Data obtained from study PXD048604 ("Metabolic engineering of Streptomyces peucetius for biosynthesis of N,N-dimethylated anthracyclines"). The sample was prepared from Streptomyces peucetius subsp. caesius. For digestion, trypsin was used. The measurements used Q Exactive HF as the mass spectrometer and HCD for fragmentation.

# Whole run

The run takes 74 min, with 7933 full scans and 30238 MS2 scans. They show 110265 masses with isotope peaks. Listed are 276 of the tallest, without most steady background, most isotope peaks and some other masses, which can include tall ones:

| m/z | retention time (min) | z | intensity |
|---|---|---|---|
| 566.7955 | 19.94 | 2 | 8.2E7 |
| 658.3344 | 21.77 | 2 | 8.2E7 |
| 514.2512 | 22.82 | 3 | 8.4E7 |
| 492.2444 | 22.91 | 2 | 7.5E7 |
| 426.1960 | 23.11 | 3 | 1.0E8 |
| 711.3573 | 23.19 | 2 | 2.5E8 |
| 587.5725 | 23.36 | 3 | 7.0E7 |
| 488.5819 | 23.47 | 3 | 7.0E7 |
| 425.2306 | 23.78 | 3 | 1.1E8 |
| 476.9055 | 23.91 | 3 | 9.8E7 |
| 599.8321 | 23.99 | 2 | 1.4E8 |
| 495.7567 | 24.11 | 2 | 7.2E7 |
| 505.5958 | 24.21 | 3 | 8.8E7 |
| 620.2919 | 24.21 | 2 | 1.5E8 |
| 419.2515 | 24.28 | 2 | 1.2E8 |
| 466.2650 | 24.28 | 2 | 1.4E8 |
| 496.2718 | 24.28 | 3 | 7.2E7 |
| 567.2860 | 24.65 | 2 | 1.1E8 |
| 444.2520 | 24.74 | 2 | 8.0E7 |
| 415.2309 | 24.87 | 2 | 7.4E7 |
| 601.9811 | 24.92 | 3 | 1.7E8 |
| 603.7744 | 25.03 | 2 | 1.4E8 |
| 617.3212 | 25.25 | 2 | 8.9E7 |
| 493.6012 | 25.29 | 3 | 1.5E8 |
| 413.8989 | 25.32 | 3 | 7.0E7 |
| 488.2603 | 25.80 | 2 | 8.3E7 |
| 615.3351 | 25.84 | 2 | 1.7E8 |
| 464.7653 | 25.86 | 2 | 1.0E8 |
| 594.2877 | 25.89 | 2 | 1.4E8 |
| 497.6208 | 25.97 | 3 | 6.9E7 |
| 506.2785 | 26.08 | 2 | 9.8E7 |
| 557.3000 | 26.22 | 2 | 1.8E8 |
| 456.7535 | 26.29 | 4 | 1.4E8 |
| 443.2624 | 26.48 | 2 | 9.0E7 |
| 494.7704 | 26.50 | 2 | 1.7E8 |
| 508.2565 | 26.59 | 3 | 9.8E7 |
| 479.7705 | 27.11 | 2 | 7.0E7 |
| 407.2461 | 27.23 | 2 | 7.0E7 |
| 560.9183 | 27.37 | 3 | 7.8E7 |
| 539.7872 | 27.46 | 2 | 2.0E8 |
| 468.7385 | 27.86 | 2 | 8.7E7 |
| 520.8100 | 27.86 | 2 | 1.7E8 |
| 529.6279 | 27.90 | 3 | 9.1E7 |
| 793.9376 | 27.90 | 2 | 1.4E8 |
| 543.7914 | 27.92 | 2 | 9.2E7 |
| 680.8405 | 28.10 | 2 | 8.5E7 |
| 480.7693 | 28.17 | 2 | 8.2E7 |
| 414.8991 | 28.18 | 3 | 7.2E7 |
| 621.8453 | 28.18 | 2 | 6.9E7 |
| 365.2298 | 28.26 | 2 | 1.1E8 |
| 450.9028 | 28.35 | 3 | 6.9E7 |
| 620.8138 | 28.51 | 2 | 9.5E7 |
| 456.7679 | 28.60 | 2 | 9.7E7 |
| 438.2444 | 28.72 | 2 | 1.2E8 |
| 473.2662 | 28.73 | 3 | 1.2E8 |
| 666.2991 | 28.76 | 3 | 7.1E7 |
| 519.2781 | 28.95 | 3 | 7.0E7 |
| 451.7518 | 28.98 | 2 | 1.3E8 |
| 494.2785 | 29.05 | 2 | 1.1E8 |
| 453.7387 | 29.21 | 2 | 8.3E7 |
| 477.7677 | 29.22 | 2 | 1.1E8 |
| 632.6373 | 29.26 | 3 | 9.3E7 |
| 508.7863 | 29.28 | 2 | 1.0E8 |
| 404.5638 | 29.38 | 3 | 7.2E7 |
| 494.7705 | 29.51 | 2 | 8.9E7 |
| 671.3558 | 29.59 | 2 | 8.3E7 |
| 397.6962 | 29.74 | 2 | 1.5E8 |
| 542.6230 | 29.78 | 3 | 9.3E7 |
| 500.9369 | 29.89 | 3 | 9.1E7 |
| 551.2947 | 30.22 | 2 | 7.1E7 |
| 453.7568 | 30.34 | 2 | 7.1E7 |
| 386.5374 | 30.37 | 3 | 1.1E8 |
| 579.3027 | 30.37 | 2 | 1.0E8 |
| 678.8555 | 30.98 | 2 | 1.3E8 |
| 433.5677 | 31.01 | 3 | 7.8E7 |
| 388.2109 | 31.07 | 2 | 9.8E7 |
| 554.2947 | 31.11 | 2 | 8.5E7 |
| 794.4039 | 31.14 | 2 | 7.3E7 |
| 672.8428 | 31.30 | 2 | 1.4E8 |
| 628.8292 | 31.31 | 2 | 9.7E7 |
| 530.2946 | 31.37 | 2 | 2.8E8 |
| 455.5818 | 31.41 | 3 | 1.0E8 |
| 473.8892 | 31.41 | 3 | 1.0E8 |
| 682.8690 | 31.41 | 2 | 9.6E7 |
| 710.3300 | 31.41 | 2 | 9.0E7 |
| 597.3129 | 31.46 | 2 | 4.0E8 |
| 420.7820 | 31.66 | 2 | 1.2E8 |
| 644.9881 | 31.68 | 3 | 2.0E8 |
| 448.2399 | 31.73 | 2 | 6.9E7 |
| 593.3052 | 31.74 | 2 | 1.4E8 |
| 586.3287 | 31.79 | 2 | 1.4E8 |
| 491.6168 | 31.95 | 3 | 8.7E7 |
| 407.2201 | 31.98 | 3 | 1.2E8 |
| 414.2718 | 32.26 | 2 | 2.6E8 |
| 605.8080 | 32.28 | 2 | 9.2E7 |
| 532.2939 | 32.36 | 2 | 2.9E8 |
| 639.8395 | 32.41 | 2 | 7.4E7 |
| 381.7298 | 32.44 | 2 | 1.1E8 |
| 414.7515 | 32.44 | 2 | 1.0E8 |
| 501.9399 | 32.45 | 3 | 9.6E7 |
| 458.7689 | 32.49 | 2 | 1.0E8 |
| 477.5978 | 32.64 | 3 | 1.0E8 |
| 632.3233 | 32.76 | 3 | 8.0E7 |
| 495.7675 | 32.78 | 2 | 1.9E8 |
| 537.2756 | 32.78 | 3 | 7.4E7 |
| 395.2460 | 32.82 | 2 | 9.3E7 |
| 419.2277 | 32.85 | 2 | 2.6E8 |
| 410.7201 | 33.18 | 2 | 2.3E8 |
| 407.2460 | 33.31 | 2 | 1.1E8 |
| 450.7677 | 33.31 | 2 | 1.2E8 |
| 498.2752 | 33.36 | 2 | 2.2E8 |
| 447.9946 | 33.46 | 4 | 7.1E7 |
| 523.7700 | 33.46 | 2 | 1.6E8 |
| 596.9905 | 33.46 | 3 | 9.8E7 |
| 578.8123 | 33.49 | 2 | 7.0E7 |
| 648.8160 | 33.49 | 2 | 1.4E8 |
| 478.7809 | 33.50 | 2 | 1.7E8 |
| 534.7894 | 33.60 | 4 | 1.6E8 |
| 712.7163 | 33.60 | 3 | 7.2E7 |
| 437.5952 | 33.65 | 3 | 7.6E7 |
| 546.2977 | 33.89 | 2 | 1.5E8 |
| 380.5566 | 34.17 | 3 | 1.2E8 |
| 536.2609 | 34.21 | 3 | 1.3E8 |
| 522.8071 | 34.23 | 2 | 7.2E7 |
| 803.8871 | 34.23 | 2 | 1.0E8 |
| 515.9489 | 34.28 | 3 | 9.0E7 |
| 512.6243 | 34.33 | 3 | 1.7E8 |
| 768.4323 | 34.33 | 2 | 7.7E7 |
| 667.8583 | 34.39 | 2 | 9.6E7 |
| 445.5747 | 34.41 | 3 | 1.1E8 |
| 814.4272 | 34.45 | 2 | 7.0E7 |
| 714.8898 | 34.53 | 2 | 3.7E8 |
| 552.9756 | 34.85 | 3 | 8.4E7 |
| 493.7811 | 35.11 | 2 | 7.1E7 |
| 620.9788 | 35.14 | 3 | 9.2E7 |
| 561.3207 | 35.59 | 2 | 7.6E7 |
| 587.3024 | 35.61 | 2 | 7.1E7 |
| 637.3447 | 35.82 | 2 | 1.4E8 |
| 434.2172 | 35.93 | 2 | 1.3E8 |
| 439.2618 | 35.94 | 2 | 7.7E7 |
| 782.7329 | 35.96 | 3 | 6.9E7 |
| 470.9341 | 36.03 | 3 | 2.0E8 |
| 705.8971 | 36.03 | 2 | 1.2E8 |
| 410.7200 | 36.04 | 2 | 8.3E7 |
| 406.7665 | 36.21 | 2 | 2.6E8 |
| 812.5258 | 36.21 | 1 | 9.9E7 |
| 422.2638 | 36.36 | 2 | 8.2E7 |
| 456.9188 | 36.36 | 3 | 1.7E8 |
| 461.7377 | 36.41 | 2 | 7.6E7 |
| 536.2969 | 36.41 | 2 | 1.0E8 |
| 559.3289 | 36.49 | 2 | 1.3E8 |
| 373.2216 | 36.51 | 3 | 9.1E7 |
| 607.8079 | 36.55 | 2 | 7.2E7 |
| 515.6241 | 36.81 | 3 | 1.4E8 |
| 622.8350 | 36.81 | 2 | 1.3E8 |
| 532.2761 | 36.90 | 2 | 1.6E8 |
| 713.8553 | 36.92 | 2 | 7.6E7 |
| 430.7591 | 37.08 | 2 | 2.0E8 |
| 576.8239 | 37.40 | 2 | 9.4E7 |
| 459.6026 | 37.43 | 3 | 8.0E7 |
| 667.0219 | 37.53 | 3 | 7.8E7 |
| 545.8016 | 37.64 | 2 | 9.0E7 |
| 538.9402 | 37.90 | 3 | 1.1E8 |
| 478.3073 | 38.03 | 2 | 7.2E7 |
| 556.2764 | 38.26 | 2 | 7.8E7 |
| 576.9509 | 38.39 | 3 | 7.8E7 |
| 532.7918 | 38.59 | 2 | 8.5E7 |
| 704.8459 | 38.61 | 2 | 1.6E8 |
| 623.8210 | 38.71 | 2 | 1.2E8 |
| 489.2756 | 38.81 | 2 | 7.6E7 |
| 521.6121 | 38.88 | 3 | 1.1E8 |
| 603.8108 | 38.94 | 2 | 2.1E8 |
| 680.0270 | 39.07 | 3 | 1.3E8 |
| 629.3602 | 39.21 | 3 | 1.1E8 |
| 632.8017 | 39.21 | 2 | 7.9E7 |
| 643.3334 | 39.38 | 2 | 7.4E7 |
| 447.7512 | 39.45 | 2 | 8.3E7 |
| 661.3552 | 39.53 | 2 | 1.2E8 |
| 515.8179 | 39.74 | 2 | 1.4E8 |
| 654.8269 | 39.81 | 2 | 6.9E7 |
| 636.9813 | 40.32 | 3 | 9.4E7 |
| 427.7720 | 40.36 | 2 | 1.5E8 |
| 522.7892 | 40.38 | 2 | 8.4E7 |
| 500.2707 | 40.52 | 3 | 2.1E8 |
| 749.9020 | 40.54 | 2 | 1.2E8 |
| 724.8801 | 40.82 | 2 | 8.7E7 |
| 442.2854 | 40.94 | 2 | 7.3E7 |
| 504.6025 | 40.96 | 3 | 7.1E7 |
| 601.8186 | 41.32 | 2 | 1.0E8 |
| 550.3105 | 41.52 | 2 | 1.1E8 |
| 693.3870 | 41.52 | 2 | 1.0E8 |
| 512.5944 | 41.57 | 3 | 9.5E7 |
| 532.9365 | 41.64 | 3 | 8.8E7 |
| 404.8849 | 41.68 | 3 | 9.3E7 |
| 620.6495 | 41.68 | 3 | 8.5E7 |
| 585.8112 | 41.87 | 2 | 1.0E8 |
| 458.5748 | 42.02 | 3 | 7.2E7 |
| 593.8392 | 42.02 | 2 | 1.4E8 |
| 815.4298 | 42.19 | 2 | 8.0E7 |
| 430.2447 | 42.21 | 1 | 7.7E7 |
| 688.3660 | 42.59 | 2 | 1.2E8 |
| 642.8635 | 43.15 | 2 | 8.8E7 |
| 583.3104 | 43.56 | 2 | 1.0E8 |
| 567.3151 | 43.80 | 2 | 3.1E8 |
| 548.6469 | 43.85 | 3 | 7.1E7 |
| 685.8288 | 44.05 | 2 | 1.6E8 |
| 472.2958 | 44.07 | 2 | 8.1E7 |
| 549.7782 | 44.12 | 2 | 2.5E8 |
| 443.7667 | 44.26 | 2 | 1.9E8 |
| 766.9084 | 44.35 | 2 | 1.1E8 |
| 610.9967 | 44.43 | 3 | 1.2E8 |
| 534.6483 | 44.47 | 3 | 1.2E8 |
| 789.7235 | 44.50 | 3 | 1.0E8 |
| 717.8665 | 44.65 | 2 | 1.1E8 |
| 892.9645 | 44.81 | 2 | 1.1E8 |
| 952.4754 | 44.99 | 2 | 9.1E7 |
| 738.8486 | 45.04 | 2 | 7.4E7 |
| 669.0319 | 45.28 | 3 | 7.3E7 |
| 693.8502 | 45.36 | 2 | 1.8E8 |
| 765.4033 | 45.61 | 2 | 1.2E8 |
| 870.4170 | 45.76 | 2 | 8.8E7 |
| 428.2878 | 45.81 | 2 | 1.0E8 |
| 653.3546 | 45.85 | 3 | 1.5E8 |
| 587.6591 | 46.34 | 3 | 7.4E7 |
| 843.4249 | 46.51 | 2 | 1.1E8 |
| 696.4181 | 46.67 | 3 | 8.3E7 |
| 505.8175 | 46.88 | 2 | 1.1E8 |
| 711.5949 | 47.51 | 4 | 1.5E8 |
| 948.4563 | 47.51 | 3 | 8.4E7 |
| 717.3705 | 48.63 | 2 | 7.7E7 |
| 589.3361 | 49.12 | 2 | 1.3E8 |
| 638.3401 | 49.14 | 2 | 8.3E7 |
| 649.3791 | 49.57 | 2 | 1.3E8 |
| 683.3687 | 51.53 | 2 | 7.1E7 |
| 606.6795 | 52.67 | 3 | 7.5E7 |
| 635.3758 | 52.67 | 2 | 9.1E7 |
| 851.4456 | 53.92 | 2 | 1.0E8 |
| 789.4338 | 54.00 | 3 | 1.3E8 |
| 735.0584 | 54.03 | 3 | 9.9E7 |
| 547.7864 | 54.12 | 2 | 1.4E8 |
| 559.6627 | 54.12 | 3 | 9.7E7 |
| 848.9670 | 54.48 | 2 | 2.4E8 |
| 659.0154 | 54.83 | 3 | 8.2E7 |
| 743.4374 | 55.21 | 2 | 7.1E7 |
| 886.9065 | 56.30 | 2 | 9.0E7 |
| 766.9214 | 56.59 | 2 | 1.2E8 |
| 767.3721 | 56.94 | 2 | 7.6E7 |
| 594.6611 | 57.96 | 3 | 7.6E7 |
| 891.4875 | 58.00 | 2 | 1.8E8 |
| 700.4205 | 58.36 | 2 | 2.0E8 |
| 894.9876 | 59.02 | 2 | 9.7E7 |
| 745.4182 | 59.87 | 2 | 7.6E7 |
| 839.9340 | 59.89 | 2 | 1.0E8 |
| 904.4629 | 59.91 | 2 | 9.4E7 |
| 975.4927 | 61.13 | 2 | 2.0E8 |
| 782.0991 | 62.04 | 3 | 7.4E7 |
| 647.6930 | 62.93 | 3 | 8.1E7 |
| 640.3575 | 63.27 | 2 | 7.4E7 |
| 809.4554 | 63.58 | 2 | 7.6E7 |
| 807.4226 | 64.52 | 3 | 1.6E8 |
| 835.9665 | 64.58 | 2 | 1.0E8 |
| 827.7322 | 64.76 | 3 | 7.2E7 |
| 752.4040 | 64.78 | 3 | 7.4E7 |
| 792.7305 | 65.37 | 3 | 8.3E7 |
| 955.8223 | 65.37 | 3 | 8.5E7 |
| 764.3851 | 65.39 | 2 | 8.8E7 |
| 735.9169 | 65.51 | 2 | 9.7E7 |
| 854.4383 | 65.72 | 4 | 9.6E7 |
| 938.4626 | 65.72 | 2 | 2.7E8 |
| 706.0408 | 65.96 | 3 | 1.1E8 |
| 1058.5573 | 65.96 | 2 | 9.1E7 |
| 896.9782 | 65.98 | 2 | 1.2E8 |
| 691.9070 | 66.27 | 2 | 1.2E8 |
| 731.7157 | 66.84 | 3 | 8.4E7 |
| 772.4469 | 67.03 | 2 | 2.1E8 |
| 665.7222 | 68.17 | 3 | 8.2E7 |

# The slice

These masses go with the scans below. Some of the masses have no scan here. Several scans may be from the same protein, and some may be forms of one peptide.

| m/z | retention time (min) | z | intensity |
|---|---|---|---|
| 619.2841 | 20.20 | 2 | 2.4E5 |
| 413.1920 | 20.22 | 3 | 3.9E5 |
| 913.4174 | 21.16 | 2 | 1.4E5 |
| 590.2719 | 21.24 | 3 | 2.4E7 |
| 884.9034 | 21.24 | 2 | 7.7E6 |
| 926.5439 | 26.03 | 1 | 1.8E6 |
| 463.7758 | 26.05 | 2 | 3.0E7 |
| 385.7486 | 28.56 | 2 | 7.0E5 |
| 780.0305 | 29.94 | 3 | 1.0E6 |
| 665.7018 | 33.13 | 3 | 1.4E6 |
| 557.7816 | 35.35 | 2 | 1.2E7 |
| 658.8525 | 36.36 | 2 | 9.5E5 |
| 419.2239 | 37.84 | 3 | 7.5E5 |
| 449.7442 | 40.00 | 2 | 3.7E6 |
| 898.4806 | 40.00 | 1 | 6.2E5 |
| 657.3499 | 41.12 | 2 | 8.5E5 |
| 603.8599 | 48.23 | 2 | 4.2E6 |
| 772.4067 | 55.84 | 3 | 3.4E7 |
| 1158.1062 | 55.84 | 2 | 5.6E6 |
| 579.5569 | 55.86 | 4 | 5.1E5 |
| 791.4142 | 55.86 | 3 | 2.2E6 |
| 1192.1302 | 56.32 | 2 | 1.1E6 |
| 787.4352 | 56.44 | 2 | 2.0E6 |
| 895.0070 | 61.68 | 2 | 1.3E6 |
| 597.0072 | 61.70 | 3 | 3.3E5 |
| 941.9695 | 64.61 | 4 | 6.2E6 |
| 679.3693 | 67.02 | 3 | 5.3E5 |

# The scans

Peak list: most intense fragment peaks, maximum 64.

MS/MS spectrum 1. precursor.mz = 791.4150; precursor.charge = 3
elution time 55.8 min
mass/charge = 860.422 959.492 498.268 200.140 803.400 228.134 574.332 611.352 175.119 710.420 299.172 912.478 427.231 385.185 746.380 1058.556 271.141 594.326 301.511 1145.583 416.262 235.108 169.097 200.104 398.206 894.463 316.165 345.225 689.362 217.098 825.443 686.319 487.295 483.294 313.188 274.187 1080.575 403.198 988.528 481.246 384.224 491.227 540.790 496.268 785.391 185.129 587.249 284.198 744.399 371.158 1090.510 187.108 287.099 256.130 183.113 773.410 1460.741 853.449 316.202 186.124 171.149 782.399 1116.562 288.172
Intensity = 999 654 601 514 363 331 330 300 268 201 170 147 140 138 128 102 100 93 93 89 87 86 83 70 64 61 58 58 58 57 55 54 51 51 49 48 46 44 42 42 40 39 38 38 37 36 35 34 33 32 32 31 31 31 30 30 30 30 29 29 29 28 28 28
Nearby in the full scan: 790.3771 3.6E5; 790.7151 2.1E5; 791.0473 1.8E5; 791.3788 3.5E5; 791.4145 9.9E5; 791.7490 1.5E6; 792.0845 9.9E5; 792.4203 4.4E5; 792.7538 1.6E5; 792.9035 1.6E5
Fragment matches:
* 175.12 = y1
* 274.19 = y2
* 345.23 = y3
* 416.26 = y4
* 487.30 = y5
* 574.33 = y6
* 689.36 = y7
* 746.38 = y8
* 803.40 = y9
* 860.42 = y10
* 959.49 = y11
* 1058.56 = y12
* 1145.58 = y13
* 1460.74 = y16
* 228.13 = b2
* 299.17 = b3
* 427.23 = b4
* 498.27 = b5
* 611.35 = b6
* 710.42 = b7
* 825.44 = b8
* 912.48 = b9
* 1080.58 = b11
* 785.39 = y9-18
* 481.25 = b5-17
* 594.33 = b6-17
* 894.46 = b9-18
* 200.14 = a2
* 169.10 = PA internal
* 185.13 = AL internal
* 187.11 = SV internal
* 200.10 = AQ internal
* 217.10 = FS-18 internal
* 235.11 = FS internal
* 256.13 = SPA internal
* 271.14 = AQA internal
* 284.20 = ALV internal
* 287.10 = GGGD internal
* 313.19 = QAL internal
* 316.17 = PAF internal
* 371.16 = DSPA internal
* 384.22 = AQAL internal
* 403.20 = SPAF internal
Best match: [Carbamidomethyl]-AVAQALVDSPAFSVVGGGDSAAAVR
Confidence: likely

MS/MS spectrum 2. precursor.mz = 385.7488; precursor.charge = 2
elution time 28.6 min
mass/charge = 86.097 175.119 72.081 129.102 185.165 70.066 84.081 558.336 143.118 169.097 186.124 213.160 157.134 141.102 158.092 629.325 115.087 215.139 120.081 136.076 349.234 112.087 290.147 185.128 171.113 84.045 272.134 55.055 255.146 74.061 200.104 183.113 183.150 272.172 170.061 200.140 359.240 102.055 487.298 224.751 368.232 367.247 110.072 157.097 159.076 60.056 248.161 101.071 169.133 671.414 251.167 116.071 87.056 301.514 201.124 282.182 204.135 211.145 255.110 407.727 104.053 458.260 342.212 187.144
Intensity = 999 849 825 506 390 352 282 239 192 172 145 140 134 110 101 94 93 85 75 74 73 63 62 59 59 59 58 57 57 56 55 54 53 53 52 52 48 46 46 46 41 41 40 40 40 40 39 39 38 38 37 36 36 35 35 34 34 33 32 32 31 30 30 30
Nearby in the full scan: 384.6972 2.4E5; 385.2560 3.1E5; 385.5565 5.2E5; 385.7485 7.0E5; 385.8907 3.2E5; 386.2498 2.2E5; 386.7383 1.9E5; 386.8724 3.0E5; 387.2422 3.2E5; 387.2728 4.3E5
Fragment matches:
* 175.12 = y1
* 359.24 = y3
* 487.30 = y4
* 558.34 = y5
* 671.41 = y6
* 213.16 = b2
* 158.09 = y1-17
* 342.21 = y3-17
* 185.17 = a2
* 157.13 = LA-28 internal
* 185.13 = LA internal
* 200.10 = AQ internal
* 72.08 = Imm-V
* 84.05 = Imm-Q-17
* 86.10 = Imm-L/I
* 101.07 = Imm-Q
* 112.09 = Imm-R-17
Best match: VLAQLAR
Confidence: probable

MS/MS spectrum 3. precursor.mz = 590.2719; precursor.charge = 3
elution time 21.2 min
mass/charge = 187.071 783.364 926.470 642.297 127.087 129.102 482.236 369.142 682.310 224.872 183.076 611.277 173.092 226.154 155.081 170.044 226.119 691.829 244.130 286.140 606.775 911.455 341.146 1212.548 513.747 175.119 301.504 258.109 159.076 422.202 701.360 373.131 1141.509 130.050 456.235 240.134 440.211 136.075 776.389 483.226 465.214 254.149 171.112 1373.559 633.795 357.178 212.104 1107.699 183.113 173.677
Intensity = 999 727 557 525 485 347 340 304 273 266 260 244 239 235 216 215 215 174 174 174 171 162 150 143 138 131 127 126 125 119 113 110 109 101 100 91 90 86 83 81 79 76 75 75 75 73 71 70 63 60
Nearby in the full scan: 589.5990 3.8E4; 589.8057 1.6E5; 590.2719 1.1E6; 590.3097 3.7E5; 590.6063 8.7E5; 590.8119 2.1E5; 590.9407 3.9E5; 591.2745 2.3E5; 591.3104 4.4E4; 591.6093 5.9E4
Fragment matches:
* 175.12 = y1
* 482.24 = y4
* 611.28 = y5
* 682.31 = y6
* 783.36 = y7
* 911.46 = y8
* 456.24 = y8^2
* 513.75 = y9^2
* 1141.51 = y10
* 1212.55 = y11
* 606.78 = y11^2
* 642.30 = y12^2
* 691.83 = y13^2
* 258.11 = b3
* 465.21 = y4-17
* 183.08 = b2-18
* 369.14 = b4-18
* 173.09 = a2
* 159.08 = GE-28 internal
* 171.11 = VA internal
* 187.07 = GE internal
* 244.13 = DK internal
* 286.14 = GEV internal
* 357.18 = AGEV internal
* 136.08 = Imm-Y
Best match: EAGEVAADDKTAESGYR
Confidence: confident

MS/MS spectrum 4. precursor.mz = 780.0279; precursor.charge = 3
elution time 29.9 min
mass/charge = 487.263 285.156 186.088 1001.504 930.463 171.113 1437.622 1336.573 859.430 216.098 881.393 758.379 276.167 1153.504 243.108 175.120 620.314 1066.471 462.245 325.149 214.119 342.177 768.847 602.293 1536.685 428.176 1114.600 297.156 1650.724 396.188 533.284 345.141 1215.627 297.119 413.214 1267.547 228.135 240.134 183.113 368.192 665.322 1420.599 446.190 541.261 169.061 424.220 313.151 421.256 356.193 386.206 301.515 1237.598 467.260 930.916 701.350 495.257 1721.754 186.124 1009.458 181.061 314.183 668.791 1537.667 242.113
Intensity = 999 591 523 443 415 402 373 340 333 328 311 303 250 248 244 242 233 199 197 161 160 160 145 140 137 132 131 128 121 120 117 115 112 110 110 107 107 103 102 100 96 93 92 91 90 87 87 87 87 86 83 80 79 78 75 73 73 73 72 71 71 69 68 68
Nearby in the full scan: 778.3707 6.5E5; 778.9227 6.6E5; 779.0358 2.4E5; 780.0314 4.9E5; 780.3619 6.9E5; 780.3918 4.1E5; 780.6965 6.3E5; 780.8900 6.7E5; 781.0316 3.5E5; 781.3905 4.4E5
Fragment matches: no assignments
Best match: no confident match
A peptide near this m/z would explain some peaks: SQETLAATGVDPNTR (2+, m/z 780.39): y1 175.12, b2 216.10, y2 276.17, b3 345.14, b4 446.19, y4 487.26, y5 602.29, b7 701.35, y7 758.38, y8 859.43, y9 930.46, y10 1001.50, y12 1215.63

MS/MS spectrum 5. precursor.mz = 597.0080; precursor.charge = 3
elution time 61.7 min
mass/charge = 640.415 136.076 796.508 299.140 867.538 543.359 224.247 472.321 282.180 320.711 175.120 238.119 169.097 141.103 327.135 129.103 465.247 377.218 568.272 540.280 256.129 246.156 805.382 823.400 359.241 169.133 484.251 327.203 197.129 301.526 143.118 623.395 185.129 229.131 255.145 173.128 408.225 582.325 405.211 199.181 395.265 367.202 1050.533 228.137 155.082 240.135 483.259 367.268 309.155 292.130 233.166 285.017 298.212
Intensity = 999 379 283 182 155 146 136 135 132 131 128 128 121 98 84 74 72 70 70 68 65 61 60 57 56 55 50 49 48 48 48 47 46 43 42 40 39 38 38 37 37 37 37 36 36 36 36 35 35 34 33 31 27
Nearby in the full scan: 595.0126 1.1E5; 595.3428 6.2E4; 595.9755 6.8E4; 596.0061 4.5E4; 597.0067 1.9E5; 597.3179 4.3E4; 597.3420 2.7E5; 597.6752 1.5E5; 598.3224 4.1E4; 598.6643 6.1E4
Fragment matches:
* 175.12 = y1
* 246.16 = y2
* 359.24 = y3
* 472.32 = y4
* 543.36 = y5
* 640.42 = y6
* 320.71 = y6^2
* 796.51 = y8
* 867.54 = y9
* 327.14 = b2
* 568.27 = b5
* 823.40 = b8
* 1050.53 = b11
* 229.13 = y2-17
* 623.40 = y6-17
* 805.38 = b8-18
* 299.14 = a2
* 540.28 = a5
* 141.10 = PA-28 internal
* 155.08 = PG internal
* 169.10 = PA internal
* 169.13 = VP-28 internal
* 185.13 = AL internal
* 197.13 = VP internal
* 228.14 = VAG internal
* 238.12 = PGT-18 internal
* 256.13 = PGT internal
* 282.18 = PAL internal
* 292.13 = YAG internal
* 298.21 = ALI internal
* 327.20 = VAGV internal
* 395.27 = PALI internal
* 405.21 = YAGL internal
* 483.26 = PGTVAG internal
* 136.08 = Imm-Y
Best match: YYAGLPGTVAGVPALIAR
Confidence: confident
Protein: Aminomethyltransferase (gcvT, A0ABY6IFS1)

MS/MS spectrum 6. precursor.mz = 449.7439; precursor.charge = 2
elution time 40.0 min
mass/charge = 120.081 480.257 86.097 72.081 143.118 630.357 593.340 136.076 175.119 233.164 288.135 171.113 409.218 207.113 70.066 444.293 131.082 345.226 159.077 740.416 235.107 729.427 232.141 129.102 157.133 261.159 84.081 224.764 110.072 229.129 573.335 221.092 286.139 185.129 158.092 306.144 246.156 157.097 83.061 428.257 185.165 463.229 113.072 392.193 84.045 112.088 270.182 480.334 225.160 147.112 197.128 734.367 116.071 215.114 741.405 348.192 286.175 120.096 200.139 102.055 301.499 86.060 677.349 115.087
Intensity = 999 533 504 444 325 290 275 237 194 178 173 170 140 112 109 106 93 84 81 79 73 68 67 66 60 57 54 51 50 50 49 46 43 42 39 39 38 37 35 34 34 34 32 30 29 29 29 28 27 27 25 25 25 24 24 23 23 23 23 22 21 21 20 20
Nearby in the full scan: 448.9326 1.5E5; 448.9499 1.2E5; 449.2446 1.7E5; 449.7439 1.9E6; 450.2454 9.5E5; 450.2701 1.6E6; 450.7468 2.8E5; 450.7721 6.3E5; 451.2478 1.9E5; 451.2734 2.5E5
Fragment matches:
* 175.12 = y1
* 246.16 = y2
* 409.22 = y3
* 480.26 = y4
* 593.34 = y5
* 740.42 = y6
* 159.08 = b2
* 306.14 = b3
* 158.09 = y1-17
* 229.13 = y2-17
* 392.19 = y3-17
* 463.23 = y4-17
* 288.14 = b3-18
* 131.08 = a2
* 157.13 = LA-28 internal
* 185.13 = LA internal
* 207.11 = SF-28 internal
* 233.16 = FL-28 internal
* 235.11 = SF internal
* 261.16 = FL internal
* 348.19 = SFL internal
* 86.10 = Imm-L/I
* 112.09 = Imm-R-17
* 120.08 = Imm-F
* 136.08 = Imm-Y
Best match: ASFLAYAR
Confidence: confident
Looks chimeric with: GLVGEVIGR (2+, m/z 450.27): b2 171.11, y2 232.14, b3 270.18, y3 345.23, y4 444.29, y5 573.34, y6 630.36, y7 729.43

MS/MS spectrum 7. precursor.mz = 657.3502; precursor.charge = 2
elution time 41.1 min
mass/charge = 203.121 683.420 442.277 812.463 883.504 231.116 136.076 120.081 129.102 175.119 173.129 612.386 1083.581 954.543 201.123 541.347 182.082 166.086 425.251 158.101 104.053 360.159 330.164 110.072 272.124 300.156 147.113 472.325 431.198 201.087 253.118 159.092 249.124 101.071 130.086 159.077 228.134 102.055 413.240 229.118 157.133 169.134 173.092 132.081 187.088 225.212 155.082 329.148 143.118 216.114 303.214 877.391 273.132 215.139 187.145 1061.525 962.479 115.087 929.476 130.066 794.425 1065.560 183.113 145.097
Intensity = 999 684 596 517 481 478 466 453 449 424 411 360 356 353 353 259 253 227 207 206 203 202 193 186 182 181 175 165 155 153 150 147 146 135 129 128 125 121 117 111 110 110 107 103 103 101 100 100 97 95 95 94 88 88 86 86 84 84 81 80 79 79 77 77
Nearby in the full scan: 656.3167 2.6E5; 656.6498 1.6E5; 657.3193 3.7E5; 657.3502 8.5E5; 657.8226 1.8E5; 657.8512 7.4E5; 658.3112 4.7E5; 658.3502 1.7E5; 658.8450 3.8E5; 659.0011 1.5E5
Fragment matches:
* 175.12 = y1
* 442.28 = y4
* 541.35 = y5
* 612.39 = y6
* 683.42 = y7
* 812.46 = y8
* 883.50 = y9
* 954.54 = y10
* 1083.58 = y11
* 231.12 = b2
* 360.16 = b3
* 431.20 = b4
* 425.25 = y4-17
* 1065.56 = y11-18
* 203.12 = a2
* 155.08 = PG internal
* 173.09 = EA-28 internal
* 201.09 = EA internal
* 201.12 = VE-28 internal
* 229.12 = VE internal
* 272.12 = EAA internal
* 300.16 = VEA internal
* 102.06 = Imm-E
* 104.05 = Imm-M
Best match: MVEAAEAAVPGLR
Confidence: confident

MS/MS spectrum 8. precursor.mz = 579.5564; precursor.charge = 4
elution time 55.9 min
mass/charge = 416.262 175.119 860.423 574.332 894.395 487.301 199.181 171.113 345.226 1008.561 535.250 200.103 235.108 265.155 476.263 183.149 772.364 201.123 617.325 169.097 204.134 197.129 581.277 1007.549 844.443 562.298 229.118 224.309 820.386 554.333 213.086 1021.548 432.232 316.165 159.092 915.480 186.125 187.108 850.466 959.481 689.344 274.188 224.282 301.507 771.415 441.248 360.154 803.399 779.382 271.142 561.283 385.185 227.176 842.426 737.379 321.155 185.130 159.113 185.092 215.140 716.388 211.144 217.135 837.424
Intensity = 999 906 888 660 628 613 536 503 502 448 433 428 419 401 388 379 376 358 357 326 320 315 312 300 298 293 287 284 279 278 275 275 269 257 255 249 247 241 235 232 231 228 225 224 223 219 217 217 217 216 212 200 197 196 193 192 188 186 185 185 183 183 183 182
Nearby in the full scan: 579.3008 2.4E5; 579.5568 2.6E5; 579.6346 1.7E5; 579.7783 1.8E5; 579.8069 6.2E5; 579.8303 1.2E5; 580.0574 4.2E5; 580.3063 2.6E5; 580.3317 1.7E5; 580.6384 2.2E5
Fragment matches:
* 175.12 = y1
* 274.19 = y2
* 345.23 = y3
* 416.26 = y4
* 487.30 = y5
* 574.33 = y6
* 803.40 = y9
* 860.42 = y10
* 959.48 = y11
* 171.11 = b2
* 441.25 = b5
* 554.33 = b6
* 271.14 = AQA internal
* 316.17 = PAF internal
Best match: AVAQALVDSPAFSVVGGGDSAAAVR
Confidence: confident

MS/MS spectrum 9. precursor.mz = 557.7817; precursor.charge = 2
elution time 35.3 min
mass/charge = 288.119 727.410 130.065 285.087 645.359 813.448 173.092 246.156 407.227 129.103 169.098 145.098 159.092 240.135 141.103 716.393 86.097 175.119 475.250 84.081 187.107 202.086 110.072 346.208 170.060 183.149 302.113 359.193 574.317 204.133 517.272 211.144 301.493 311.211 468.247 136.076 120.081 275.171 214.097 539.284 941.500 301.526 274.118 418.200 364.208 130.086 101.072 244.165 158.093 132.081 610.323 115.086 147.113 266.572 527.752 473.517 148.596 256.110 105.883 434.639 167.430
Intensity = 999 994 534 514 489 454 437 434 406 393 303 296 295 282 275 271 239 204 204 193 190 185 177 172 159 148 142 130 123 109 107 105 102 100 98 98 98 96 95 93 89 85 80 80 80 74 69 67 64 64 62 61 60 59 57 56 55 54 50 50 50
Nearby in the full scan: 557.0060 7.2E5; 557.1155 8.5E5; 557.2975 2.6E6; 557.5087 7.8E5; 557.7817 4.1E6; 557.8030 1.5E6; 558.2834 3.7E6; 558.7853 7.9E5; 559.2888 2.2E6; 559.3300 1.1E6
Fragment matches:
* 147.11 = y1
* 204.13 = y2
* 275.17 = y3
* 346.21 = y4
* 475.25 = y5
* 574.32 = y6
* 645.36 = y7
* 716.39 = y8
* 813.45 = y9
* 407.23 = y9^2
* 302.11 = b2
* 129.10 = y1-18
* 130.09 = y1-17
* 187.11 = y2-17
* 274.12 = a2
* 240.14 = PAA internal
* 468.25 = PAAVE internal
* 539.28 = PAAVEA internal
* 84.08 = Imm-K-17
* 159.09 = Imm-W
Best match: WDPAAVEAAGK
Confidence: confident
Looks chimeric with: TADVPIVGDAR (2+, m/z 557.30): b2 173.09, y1 175.12, y2 246.16, b3 288.12, y5 517.27, y7 727.41, y9 941.50

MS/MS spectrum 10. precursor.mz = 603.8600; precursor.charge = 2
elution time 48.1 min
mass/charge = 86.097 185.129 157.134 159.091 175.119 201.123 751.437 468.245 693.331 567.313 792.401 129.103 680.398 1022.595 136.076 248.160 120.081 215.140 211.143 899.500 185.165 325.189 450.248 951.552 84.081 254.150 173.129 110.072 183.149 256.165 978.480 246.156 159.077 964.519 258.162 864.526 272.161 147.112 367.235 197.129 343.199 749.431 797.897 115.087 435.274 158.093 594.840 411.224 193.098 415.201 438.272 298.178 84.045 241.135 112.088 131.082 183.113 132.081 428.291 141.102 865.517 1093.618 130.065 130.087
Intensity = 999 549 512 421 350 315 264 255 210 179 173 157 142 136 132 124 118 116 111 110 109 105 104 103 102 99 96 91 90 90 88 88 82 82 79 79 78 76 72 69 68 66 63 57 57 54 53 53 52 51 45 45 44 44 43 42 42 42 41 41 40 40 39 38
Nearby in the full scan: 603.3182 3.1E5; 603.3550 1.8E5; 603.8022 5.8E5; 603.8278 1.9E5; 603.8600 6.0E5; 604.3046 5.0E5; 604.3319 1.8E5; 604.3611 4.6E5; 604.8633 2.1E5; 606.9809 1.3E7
Fragment matches:
* 147.11 = y1
* 248.16 = y2
* 411.22 = y3
* 468.25 = y4
* 567.31 = y5
* 680.40 = y6
* 751.44 = y7
* 864.53 = y8
* 951.55 = y9
* 1022.60 = y10
* 1093.62 = y11
* 185.13 = b2
* 256.17 = b3
* 343.20 = b4
* 129.10 = y1-18
* 130.09 = y1-17
* 325.19 = b4-18
* 438.27 = b5-18
* 157.13 = a2
* 131.08 = AS-28 internal
* 159.08 = AS internal
* 173.13 = SL-28 internal
* 183.11 = SL-18 internal
* 201.12 = SL internal
* 254.15 = ASL-18 internal
* 272.16 = ASL internal
* 84.08 = Imm-K-17
* 86.10 = Imm-L/I
* 136.08 = Imm-Y
Best match: LAASLALVGYTK
Confidence: confident
Looks chimeric with: DIWVNEGFAR (2+, m/z 603.80): y1 175.12, y2 246.16, b3 415.20, y4 450.25, y6 693.33, y7 792.40, y8 978.48

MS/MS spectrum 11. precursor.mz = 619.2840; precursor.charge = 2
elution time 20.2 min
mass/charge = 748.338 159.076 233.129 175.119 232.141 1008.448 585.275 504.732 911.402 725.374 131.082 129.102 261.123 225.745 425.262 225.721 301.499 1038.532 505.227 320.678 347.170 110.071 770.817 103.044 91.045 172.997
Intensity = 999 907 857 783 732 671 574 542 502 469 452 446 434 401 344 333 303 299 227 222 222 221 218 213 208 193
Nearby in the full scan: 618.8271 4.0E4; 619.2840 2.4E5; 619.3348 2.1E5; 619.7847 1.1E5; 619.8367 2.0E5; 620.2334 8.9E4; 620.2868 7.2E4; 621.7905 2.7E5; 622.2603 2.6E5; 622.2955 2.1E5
Fragment matches:
* 175.12 = y1
* 232.14 = y2
* 347.17 = y3
* 585.28 = y5
* 748.34 = y6
* 911.40 = y7
* 1008.45 = y8
* 504.73 = y8^2
* 159.08 = b2
* 131.08 = a2
* 233.13 = PY-28 internal
* 261.12 = PY internal
* 110.07 = Imm-H
Best match: SAAPYYTHDGR
Confidence: confident

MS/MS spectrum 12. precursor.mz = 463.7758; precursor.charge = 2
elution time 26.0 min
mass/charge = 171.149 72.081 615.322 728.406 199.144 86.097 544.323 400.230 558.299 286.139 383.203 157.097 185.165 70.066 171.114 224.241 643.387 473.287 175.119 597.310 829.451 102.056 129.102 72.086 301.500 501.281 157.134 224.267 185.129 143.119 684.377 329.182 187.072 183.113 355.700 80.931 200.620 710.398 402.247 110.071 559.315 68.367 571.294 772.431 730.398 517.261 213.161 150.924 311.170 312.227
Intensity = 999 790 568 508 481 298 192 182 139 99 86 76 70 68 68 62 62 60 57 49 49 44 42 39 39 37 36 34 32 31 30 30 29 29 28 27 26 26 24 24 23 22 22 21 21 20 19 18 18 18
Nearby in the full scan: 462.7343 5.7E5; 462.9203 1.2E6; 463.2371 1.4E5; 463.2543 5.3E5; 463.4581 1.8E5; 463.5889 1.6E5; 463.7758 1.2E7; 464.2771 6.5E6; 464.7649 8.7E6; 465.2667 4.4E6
Fragment matches:
* 175.12 = y1
* 400.23 = y4
* 501.28 = y5
* 558.30 = y6
* 615.32 = y7
* 728.41 = y8
* 199.14 = b2
* 312.23 = b3
* 383.20 = y4-17
* 597.31 = y7-18
* 710.40 = y8-18
* 355.70 = y8-18^2
* 171.15 = a2
* 143.12 = LG-28 internal
* 171.11 = LG internal
* 185.17 = VL-28 internal
* 213.16 = VL internal
* 329.18 = LGGT internal
* 70.07 = Imm-P
* 72.08 = Imm-V
* 86.10 = Imm-L/I
Best match: VVLGGTPGAR
Confidence: confident
Looks chimeric with: VGEVAANIR (2+, m/z 464.77): b2 157.10, b3 286.14, y3 402.25, y4 473.29, y5 544.32, y6 643.39, y7 772.43, y8 829.45

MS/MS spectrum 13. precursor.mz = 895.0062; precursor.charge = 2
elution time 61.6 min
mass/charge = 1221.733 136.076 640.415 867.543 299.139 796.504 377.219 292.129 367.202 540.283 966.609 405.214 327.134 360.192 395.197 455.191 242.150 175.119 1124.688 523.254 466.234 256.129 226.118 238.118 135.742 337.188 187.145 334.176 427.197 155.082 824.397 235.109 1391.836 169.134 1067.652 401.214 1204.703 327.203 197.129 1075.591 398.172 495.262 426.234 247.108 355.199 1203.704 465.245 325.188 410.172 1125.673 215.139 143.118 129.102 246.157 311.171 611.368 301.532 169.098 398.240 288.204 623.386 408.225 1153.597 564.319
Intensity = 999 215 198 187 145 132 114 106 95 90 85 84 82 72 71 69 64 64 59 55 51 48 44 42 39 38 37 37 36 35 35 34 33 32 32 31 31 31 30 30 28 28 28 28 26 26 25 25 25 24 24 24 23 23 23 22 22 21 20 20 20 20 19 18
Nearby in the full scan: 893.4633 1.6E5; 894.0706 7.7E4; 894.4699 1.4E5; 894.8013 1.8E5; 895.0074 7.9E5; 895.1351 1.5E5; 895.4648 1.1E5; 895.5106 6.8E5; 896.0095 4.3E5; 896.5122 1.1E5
The same neutral mass as scan 5, in a different charge state and at about the same time. Recurring here: scan 5's b2, y1, y2, y6, y8 and y9.
Fragment matches:
* 175.12 = y1
* 246.16 = y2
* 640.42 = y6
* 796.50 = y8
* 867.54 = y9
* 966.61 = y10
* 1067.65 = y11
* 1124.69 = y12
* 1221.73 = y13
* 611.37 = y13^2
* 1391.84 = y15
* 327.13 = b2
* 398.17 = b3
* 455.19 = b4
* 623.39 = y6-17
* 1204.70 = y13-17
* 299.14 = a2
* 427.20 = a4
* 155.08 = PG internal
* 169.10 = PA internal
* 169.13 = VP-28 internal
* 197.13 = VP internal
* 235.11 = YA internal
* 238.12 = PGT-18 internal
* 242.15 = AGL internal
* 256.13 = PGT internal
* 292.13 = YAG internal
* 325.19 = GLPG internal
* 327.20 = VAGV internal
* 355.20 = PGTV internal
* 405.21 = YAGL internal
* 426.23 = PGTVA internal
* 136.08 = Imm-Y
Best match: YYAGLPGTVAGVPALIAR
Confidence: confident
Protein: Aminomethyltransferase (gcvT, A0ABY6IFS1)

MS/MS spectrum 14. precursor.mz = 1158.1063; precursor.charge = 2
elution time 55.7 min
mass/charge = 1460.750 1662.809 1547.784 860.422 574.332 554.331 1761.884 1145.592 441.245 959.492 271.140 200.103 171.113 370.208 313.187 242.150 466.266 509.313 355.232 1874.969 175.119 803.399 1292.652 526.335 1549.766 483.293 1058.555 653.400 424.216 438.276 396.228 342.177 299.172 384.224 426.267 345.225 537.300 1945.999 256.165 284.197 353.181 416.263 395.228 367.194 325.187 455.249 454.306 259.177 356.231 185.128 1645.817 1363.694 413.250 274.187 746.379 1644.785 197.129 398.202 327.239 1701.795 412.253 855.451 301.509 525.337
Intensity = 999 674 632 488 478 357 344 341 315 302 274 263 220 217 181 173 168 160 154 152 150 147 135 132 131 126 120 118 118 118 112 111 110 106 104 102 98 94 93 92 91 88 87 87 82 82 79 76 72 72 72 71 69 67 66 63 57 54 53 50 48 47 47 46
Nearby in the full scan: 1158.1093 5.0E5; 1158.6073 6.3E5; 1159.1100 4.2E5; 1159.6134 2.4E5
The same neutral mass as scan 8, in a different charge state and at about the same time. Shared peaks include scan 8's y1, y2, y3, y4, y6, y9, y10 and y11.
Fragment matches:
* 175.12 = y1
* 274.19 = y2
* 345.23 = y3
* 416.26 = y4
* 574.33 = y6
* 746.38 = y8
* 803.40 = y9
* 860.42 = y10
* 959.49 = y11
* 1058.56 = y12
* 1145.59 = y13
* 1292.65 = y14
* 1363.69 = y15
* 1460.75 = y16
* 1547.78 = y17
* 1662.81 = y18
* 1761.88 = y19
* 1874.97 = y20
* 1946.00 = y21
* 171.11 = b2
* 242.15 = b3
* 370.21 = b4
* 441.25 = b5
* 554.33 = b6
* 653.40 = b7
* 855.45 = b9
* 1644.79 = y18-18
* 353.18 = b4-17
* 424.22 = b5-17
* 537.30 = b6-17
* 413.25 = a5
* 526.34 = a6
* 185.13 = AL internal
* 200.10 = AQ internal
* 256.17 = VVG internal
* 271.14 = AQA internal
* 284.20 = ALV internal
* 299.17 = VAQ internal
* 313.19 = QAL internal
* 384.22 = AQAL internal
* 412.25 = QALV internal
Best match: AVAQALVDSPAFSVVGGGDSAAAVR
Confidence: confident

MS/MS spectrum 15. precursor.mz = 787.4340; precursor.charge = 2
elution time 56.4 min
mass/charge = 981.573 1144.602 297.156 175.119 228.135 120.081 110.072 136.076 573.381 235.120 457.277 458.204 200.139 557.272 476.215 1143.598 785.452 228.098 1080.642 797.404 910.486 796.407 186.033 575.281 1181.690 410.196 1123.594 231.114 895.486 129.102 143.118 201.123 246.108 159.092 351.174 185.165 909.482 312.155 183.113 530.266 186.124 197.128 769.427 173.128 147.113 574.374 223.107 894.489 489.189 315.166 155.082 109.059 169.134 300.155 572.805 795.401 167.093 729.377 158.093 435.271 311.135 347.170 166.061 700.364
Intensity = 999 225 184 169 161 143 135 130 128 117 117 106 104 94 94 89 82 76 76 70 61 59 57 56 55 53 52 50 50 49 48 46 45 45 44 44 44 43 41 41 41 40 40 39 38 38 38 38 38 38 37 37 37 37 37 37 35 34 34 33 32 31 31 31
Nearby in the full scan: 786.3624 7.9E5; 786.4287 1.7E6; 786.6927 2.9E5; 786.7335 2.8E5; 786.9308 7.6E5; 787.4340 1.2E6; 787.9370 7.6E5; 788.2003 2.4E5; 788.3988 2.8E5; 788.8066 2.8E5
Fragment matches:
* 175.12 = y1
* 785.45 = y7
* 981.57 = y9
* 1080.64 = y10
* 1181.69 = y11
* 246.11 = b3
* 158.09 = y1-17
* 457.28 = y4-17
* 228.10 = b3-18
* 476.22 = b5-18
* 575.28 = b6-18
* 169.13 = VP-28 internal
* 173.13 = TV-28 internal
* 183.11 = TV-18 internal
* 197.13 = VP internal
* 201.12 = TV internal
* 312.16 = VPD internal
* 120.08 = Imm-F
Best match: SGTFTVPVPDVVTVR
Confidence: confident

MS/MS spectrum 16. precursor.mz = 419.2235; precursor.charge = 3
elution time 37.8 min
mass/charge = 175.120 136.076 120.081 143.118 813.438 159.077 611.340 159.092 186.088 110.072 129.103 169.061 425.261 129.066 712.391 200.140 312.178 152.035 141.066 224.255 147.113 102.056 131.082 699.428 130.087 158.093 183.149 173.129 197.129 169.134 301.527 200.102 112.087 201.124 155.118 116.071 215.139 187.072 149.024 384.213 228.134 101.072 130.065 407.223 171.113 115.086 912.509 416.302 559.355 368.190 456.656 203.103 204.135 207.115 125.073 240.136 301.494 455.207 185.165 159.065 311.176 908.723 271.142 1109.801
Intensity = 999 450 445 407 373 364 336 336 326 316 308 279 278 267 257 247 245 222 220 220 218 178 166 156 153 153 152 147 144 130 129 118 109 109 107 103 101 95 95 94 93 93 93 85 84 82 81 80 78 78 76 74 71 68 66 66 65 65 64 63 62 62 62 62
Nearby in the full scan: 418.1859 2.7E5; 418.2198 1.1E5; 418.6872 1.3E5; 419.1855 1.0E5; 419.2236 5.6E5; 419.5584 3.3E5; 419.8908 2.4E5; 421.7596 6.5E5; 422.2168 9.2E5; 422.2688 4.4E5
Fragment matches:
* 175.12 = y1
* 312.18 = y2
* 425.26 = y3
* 611.34 = y4
* 712.39 = y5
* 813.44 = y6
* 407.22 = y6^2
* 912.51 = y7
* 186.09 = b2
* 169.06 = b2-17
* 158.09 = a2
* 101.07 = Imm-Q
* 110.07 = Imm-H
* 112.09 = Imm-R-17
* 159.09 = Imm-W
Best match: GQSAVTTWLHR
Confidence: confident
Protein: RNA polymerase sigma factor SigM (sigM, A0ABY6I8U7)

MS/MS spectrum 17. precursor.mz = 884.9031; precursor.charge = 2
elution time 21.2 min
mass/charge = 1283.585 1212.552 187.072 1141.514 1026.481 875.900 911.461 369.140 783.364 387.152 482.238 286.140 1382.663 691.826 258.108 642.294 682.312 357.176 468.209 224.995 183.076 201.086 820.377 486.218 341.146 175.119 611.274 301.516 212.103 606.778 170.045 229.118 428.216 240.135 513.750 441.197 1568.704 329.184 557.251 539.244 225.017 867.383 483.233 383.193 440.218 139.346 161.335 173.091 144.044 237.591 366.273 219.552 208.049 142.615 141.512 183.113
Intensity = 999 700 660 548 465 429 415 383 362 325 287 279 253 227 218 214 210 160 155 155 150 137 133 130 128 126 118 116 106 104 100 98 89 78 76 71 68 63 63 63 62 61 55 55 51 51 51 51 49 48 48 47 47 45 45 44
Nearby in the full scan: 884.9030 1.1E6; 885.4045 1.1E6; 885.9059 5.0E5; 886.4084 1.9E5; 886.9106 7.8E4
The same neutral mass as scan 3, at another charge and at about the same time. Recurring here: that scan's y7, y8, y9^2, y10, y11, y11^2, y12^2 and y13^2.
Fragment matches:
* 175.12 = y1
* 482.24 = y4
* 611.27 = y5
* 682.31 = y6
* 783.36 = y7
* 911.46 = y8
* 1026.48 = y9
* 513.75 = y9^2
* 1141.51 = y10
* 1212.55 = y11
* 606.78 = y11^2
* 1283.59 = y12
* 642.29 = y12^2
* 1382.66 = y13
* 691.83 = y13^2
* 1568.70 = y15
* 820.38 = y16^2
* 201.09 = b2
* 258.11 = b3
* 387.15 = b4
* 486.22 = b5
* 557.25 = b6
* 183.08 = b2-18
* 369.14 = b4-18
* 468.21 = b5-18
* 539.24 = b6-18
* 173.09 = a2
* 875.90 = precursor-18^2
* 187.07 = GE internal
* 229.12 = EV internal
* 286.14 = GEV internal
* 357.18 = AGEV internal
Best match: EAGEVAADDKTAESGYR
Confidence: confident

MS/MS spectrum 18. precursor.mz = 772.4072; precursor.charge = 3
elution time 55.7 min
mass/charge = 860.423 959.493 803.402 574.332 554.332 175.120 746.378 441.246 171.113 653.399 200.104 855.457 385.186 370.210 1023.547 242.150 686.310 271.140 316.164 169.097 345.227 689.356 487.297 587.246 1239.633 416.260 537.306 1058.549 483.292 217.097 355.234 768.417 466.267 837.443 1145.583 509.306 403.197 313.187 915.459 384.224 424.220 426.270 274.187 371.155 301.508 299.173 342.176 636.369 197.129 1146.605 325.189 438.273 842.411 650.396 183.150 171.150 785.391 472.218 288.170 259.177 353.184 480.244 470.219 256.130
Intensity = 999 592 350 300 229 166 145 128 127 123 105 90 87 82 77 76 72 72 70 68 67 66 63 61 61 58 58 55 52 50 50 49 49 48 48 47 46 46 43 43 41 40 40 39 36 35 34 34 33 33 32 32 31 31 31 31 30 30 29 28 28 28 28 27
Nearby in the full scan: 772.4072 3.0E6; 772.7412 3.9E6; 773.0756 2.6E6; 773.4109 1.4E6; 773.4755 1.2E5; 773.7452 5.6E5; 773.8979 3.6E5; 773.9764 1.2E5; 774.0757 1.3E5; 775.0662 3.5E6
The same neutral mass as scan 14, in a different charge state and at about the same time. Shared peaks include that scan's y4, y6, y8, y9, y10, y11, y12 and y13.
Fragment matches:
* 175.12 = y1
* 274.19 = y2
* 345.23 = y3
* 416.26 = y4
* 487.30 = y5
* 574.33 = y6
* 689.36 = y7
* 746.38 = y8
* 803.40 = y9
* 860.42 = y10
* 959.49 = y11
* 480.24 = y11^2
* 1058.55 = y12
* 1145.58 = y13
* 171.11 = b2
* 242.15 = b3
* 370.21 = b4
* 441.25 = b5
* 554.33 = b6
* 653.40 = b7
* 768.42 = b8
* 855.46 = b9
* 1023.55 = b11
* 785.39 = y9-18
* 842.41 = y10-18
* 353.18 = b4-17
* 424.22 = b5-17
* 537.31 = b6-17
* 636.37 = b7-17
* 837.44 = b9-18
* 1239.63 = b13-18
* 169.10 = PA internal
* 200.10 = AQ internal
* 256.13 = SPA internal
* 271.14 = AQA internal
* 299.17 = VAQ internal
* 313.19 = QAL internal
* 316.16 = PAF internal
* 371.16 = DSPA internal
* 384.22 = AQAL internal
* 403.20 = SPAF internal
Best match: AVAQALVDSPAFSVVGGGDSAAAVR
Confidence: confident

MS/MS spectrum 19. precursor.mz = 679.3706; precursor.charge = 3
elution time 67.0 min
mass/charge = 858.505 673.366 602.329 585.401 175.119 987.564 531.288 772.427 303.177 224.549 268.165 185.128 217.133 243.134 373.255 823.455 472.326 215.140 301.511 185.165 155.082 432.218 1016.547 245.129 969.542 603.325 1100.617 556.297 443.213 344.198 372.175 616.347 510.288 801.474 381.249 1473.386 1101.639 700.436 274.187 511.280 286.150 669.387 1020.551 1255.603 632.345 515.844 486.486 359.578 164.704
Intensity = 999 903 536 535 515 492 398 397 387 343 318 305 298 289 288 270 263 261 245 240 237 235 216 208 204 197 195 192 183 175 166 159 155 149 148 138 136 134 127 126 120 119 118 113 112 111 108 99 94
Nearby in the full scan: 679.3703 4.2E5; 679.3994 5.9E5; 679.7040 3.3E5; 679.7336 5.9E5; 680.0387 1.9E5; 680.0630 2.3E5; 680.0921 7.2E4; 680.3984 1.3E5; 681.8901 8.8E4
Fragment matches:
* 175.12 = y1
* 303.18 = y2
* 432.22 = y3
* 531.29 = y4
* 602.33 = y5
* 673.37 = y6
* 772.43 = y7
* 1016.55 = y9
* 616.35 = b6
* 1020.55 = b10
* 286.15 = y2-17
* 185.17 = a2
* 344.20 = PFV internal
Best match: VLGFAQFIGSPFVAAVEQR
Confidence: confident
Protein: ABC transporter substrate-binding protein (OGH68_31100, A0ABY6IEN6)
Looks chimeric with: LALEELPGLLEGTDLVVVR (3+, m/z 679.40): b2 185.13, y2 274.19, y3 373.26, y4 472.33, b5 556.30, y6 700.44, b8 823.46, y8 858.51

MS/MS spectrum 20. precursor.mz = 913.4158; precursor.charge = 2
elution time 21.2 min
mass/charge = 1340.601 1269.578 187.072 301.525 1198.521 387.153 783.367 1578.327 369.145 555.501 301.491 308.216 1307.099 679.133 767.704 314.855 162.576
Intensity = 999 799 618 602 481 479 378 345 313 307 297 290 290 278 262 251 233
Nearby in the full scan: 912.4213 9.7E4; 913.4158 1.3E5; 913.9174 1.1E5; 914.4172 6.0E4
Fragment matches:
* 783.37 = y7
* 1269.58 = y11
* 387.15 = b4
* 369.15 = b4-18
* 187.07 = GE internal
Best match: EAGEVAADDK[Carbamidomethyl]TAESGYR
Confidence: unlikely
Close rivals: EAGEVAADD[Carbamidomethyl]KTAESGYR - unlikely
Localization is not certain.

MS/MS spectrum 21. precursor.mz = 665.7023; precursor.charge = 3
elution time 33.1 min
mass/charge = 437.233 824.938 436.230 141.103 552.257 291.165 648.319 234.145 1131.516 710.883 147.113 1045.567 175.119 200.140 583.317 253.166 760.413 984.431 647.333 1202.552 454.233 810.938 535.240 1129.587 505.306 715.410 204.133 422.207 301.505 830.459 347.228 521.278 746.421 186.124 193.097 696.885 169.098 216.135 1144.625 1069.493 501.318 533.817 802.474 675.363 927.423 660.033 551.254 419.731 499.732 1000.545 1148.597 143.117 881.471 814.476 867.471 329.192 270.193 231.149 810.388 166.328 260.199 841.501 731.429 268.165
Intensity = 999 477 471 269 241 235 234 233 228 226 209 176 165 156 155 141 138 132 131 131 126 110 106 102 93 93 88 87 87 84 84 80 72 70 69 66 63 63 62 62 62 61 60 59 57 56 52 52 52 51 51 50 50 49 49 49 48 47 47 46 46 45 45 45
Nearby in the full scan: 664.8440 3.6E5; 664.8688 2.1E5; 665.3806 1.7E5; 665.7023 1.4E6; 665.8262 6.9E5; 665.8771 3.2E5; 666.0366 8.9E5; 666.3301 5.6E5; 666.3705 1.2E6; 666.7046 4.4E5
Fragment matches:
* 147.11 = y1
* 234.15 = y2
* 347.23 = y3
* 830.46 = y8
* 270.19 = b2
* 419.73 = b7^2
* 583.32 = b10^2
* 675.36 = b12^2
* 710.88 = b13^2
* 760.41 = b14^2
* 824.94 = b15^2
* 881.47 = b16^2
* 216.14 = y2-18
* 715.41 = y7-18
* 521.28 = y10-17^2
* 253.17 = b2-17
* 175.12 = b3-18^2
* 1148.60 = b10-17
* 660.03 = precursor-17^3
Best match: LRPGREEVVEPSAVELSK
Confidence: confident
Looks chimeric with: KAFGGAYDVMGSK (2+, m/z 665.83): b2 200.14, y3 291.17, y4 422.21, y9 927.42, y11 1131.52, y12 1202.55

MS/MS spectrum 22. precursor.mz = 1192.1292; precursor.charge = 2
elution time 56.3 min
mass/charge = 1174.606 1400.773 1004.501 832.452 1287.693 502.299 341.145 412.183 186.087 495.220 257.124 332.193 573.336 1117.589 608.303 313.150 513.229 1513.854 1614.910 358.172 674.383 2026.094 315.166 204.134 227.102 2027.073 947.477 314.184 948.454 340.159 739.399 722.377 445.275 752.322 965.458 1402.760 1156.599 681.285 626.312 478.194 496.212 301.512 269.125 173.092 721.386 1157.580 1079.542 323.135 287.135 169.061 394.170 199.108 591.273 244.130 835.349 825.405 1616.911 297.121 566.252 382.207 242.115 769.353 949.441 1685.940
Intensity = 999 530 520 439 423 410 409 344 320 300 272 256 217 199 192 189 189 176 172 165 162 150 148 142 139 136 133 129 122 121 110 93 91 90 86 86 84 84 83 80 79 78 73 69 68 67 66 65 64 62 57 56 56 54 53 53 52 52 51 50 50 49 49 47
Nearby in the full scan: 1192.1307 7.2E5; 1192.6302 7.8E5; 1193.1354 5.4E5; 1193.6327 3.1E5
Fragment matches:
* 204.13 = y2
* 332.19 = y3
* 445.28 = y4
* 502.30 = y5
* 573.34 = y6
* 674.38 = y7
* 832.45 = y9
* 947.48 = y10
* 1004.50 = y11
* 1117.59 = y12
* 1174.61 = y13
* 1287.69 = y14
* 1400.77 = y15
* 1513.85 = y16
* 1614.91 = y17
* 1685.94 = y18
* 2026.09 = y21
* 1156.60 = y24^2
* 186.09 = b2
* 257.12 = b3
* 358.17 = b4
* 769.35 = b8
* 314.18 = y3-18
* 315.17 = y3-17
* 1157.58 = y13-17
* 169.06 = b2-17
* 340.16 = b4-18
* 341.15 = b4-17
* 566.25 = b6-18
* 681.29 = b7-17
* 752.32 = b8-17
* 965.46 = b10-18
* 1079.54 = b11-17
* 173.09 = AT internal
* 199.11 = TP internal
* 227.10 = PE internal
* 269.13 = NAT-18 internal
* 287.14 = NAT internal
* 412.18 = PENA internal
* 513.23 = PENAT internal
* 626.31 = PENATI internal
Best match: ANATPENATILLGLGDGTTAGIQGK
Confidence: confident

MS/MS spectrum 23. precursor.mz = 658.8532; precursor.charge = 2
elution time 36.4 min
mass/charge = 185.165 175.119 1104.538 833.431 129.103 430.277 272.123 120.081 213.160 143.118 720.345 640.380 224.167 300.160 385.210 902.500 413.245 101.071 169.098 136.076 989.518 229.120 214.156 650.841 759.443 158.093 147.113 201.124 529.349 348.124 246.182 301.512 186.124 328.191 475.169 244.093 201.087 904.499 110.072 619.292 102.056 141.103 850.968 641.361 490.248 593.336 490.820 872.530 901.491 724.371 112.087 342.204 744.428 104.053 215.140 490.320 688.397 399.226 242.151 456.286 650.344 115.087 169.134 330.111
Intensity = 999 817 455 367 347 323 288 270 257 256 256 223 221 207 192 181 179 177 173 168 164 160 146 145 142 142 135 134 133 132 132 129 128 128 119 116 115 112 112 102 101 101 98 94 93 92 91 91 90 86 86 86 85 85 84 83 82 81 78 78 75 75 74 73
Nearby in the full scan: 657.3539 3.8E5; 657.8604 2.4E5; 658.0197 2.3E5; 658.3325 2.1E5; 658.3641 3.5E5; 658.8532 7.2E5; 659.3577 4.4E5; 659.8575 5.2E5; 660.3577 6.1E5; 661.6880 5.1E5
Fragment matches:
* 147.11 = y1
* 246.18 = y2
* 490.25 = y4
* 619.29 = y5
* 720.35 = y6
* 833.43 = y7
* 989.52 = y9
* 1104.54 = y10
* 213.16 = b2
* 328.19 = b3
* 385.21 = b4
* 129.10 = y1-18
* 185.17 = a2
* 650.34 = precursor-17^2
* 272.12 = VDG internal
* 475.17 = TEED internal
* 102.06 = Imm-E
Best match: IVDGVITEEDVK
Confidence: confident

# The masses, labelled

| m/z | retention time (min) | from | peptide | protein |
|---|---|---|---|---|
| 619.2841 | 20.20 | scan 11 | SAAPYYTHDGR | - |
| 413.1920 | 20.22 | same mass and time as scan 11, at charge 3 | SAAPYYTHDGR | - |
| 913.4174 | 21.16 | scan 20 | EAGEVAADDK[Carbamidomethyl]TAESGYR (only a guess) | - |
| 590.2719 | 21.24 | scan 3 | EAGEVAADDKTAESGYR | - |
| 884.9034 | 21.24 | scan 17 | EAGEVAADDKTAESGYR | - |
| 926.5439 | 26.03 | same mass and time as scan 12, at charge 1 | VVLGGTPGAR | - |
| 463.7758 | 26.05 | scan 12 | VVLGGTPGAR | - |
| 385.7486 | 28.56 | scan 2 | VLAQLAR | - |
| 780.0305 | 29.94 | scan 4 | unassigned | - |
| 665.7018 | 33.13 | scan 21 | LRPGREEVVEPSAVELSK | - |
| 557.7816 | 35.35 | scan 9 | WDPAAVEAAGK | - |
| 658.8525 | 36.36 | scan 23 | IVDGVITEEDVK | - |
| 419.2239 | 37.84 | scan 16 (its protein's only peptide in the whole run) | GQSAVTTWLHR | sigM (rests on one peptide) |
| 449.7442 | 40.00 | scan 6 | ASFLAYAR | - |
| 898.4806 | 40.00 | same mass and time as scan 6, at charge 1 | ASFLAYAR | - |
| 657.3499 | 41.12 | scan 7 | MVEAAEAAVPGLR | - |
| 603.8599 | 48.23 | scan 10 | LAASLALVGYTK | - |
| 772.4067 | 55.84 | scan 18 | AVAQALVDSPAFSVVGGGDSAAAVR | - |
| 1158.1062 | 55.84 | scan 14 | AVAQALVDSPAFSVVGGGDSAAAVR | - |
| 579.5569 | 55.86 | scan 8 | AVAQALVDSPAFSVVGGGDSAAAVR | - |
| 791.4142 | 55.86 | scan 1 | [Carbamidomethyl]-AVAQALVDSPAFSVVGGGDSAAAVR (uncertain) | - |
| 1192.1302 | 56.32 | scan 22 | ANATPENATILLGLGDGTTAGIQGK | - |
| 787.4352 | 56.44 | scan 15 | SGTFTVPVPDVVTVR | - |
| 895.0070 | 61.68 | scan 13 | YYAGLPGTVAGVPALIAR | gcvT |
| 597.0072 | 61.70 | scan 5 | YYAGLPGTVAGVPALIAR | gcvT |
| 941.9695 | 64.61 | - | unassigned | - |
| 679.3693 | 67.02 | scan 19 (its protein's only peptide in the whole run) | VLGFAQFIGSPFVAAVEQR | ABC transporter substrate-binding protein (A0ABY6IEN6) (rests on one peptide) |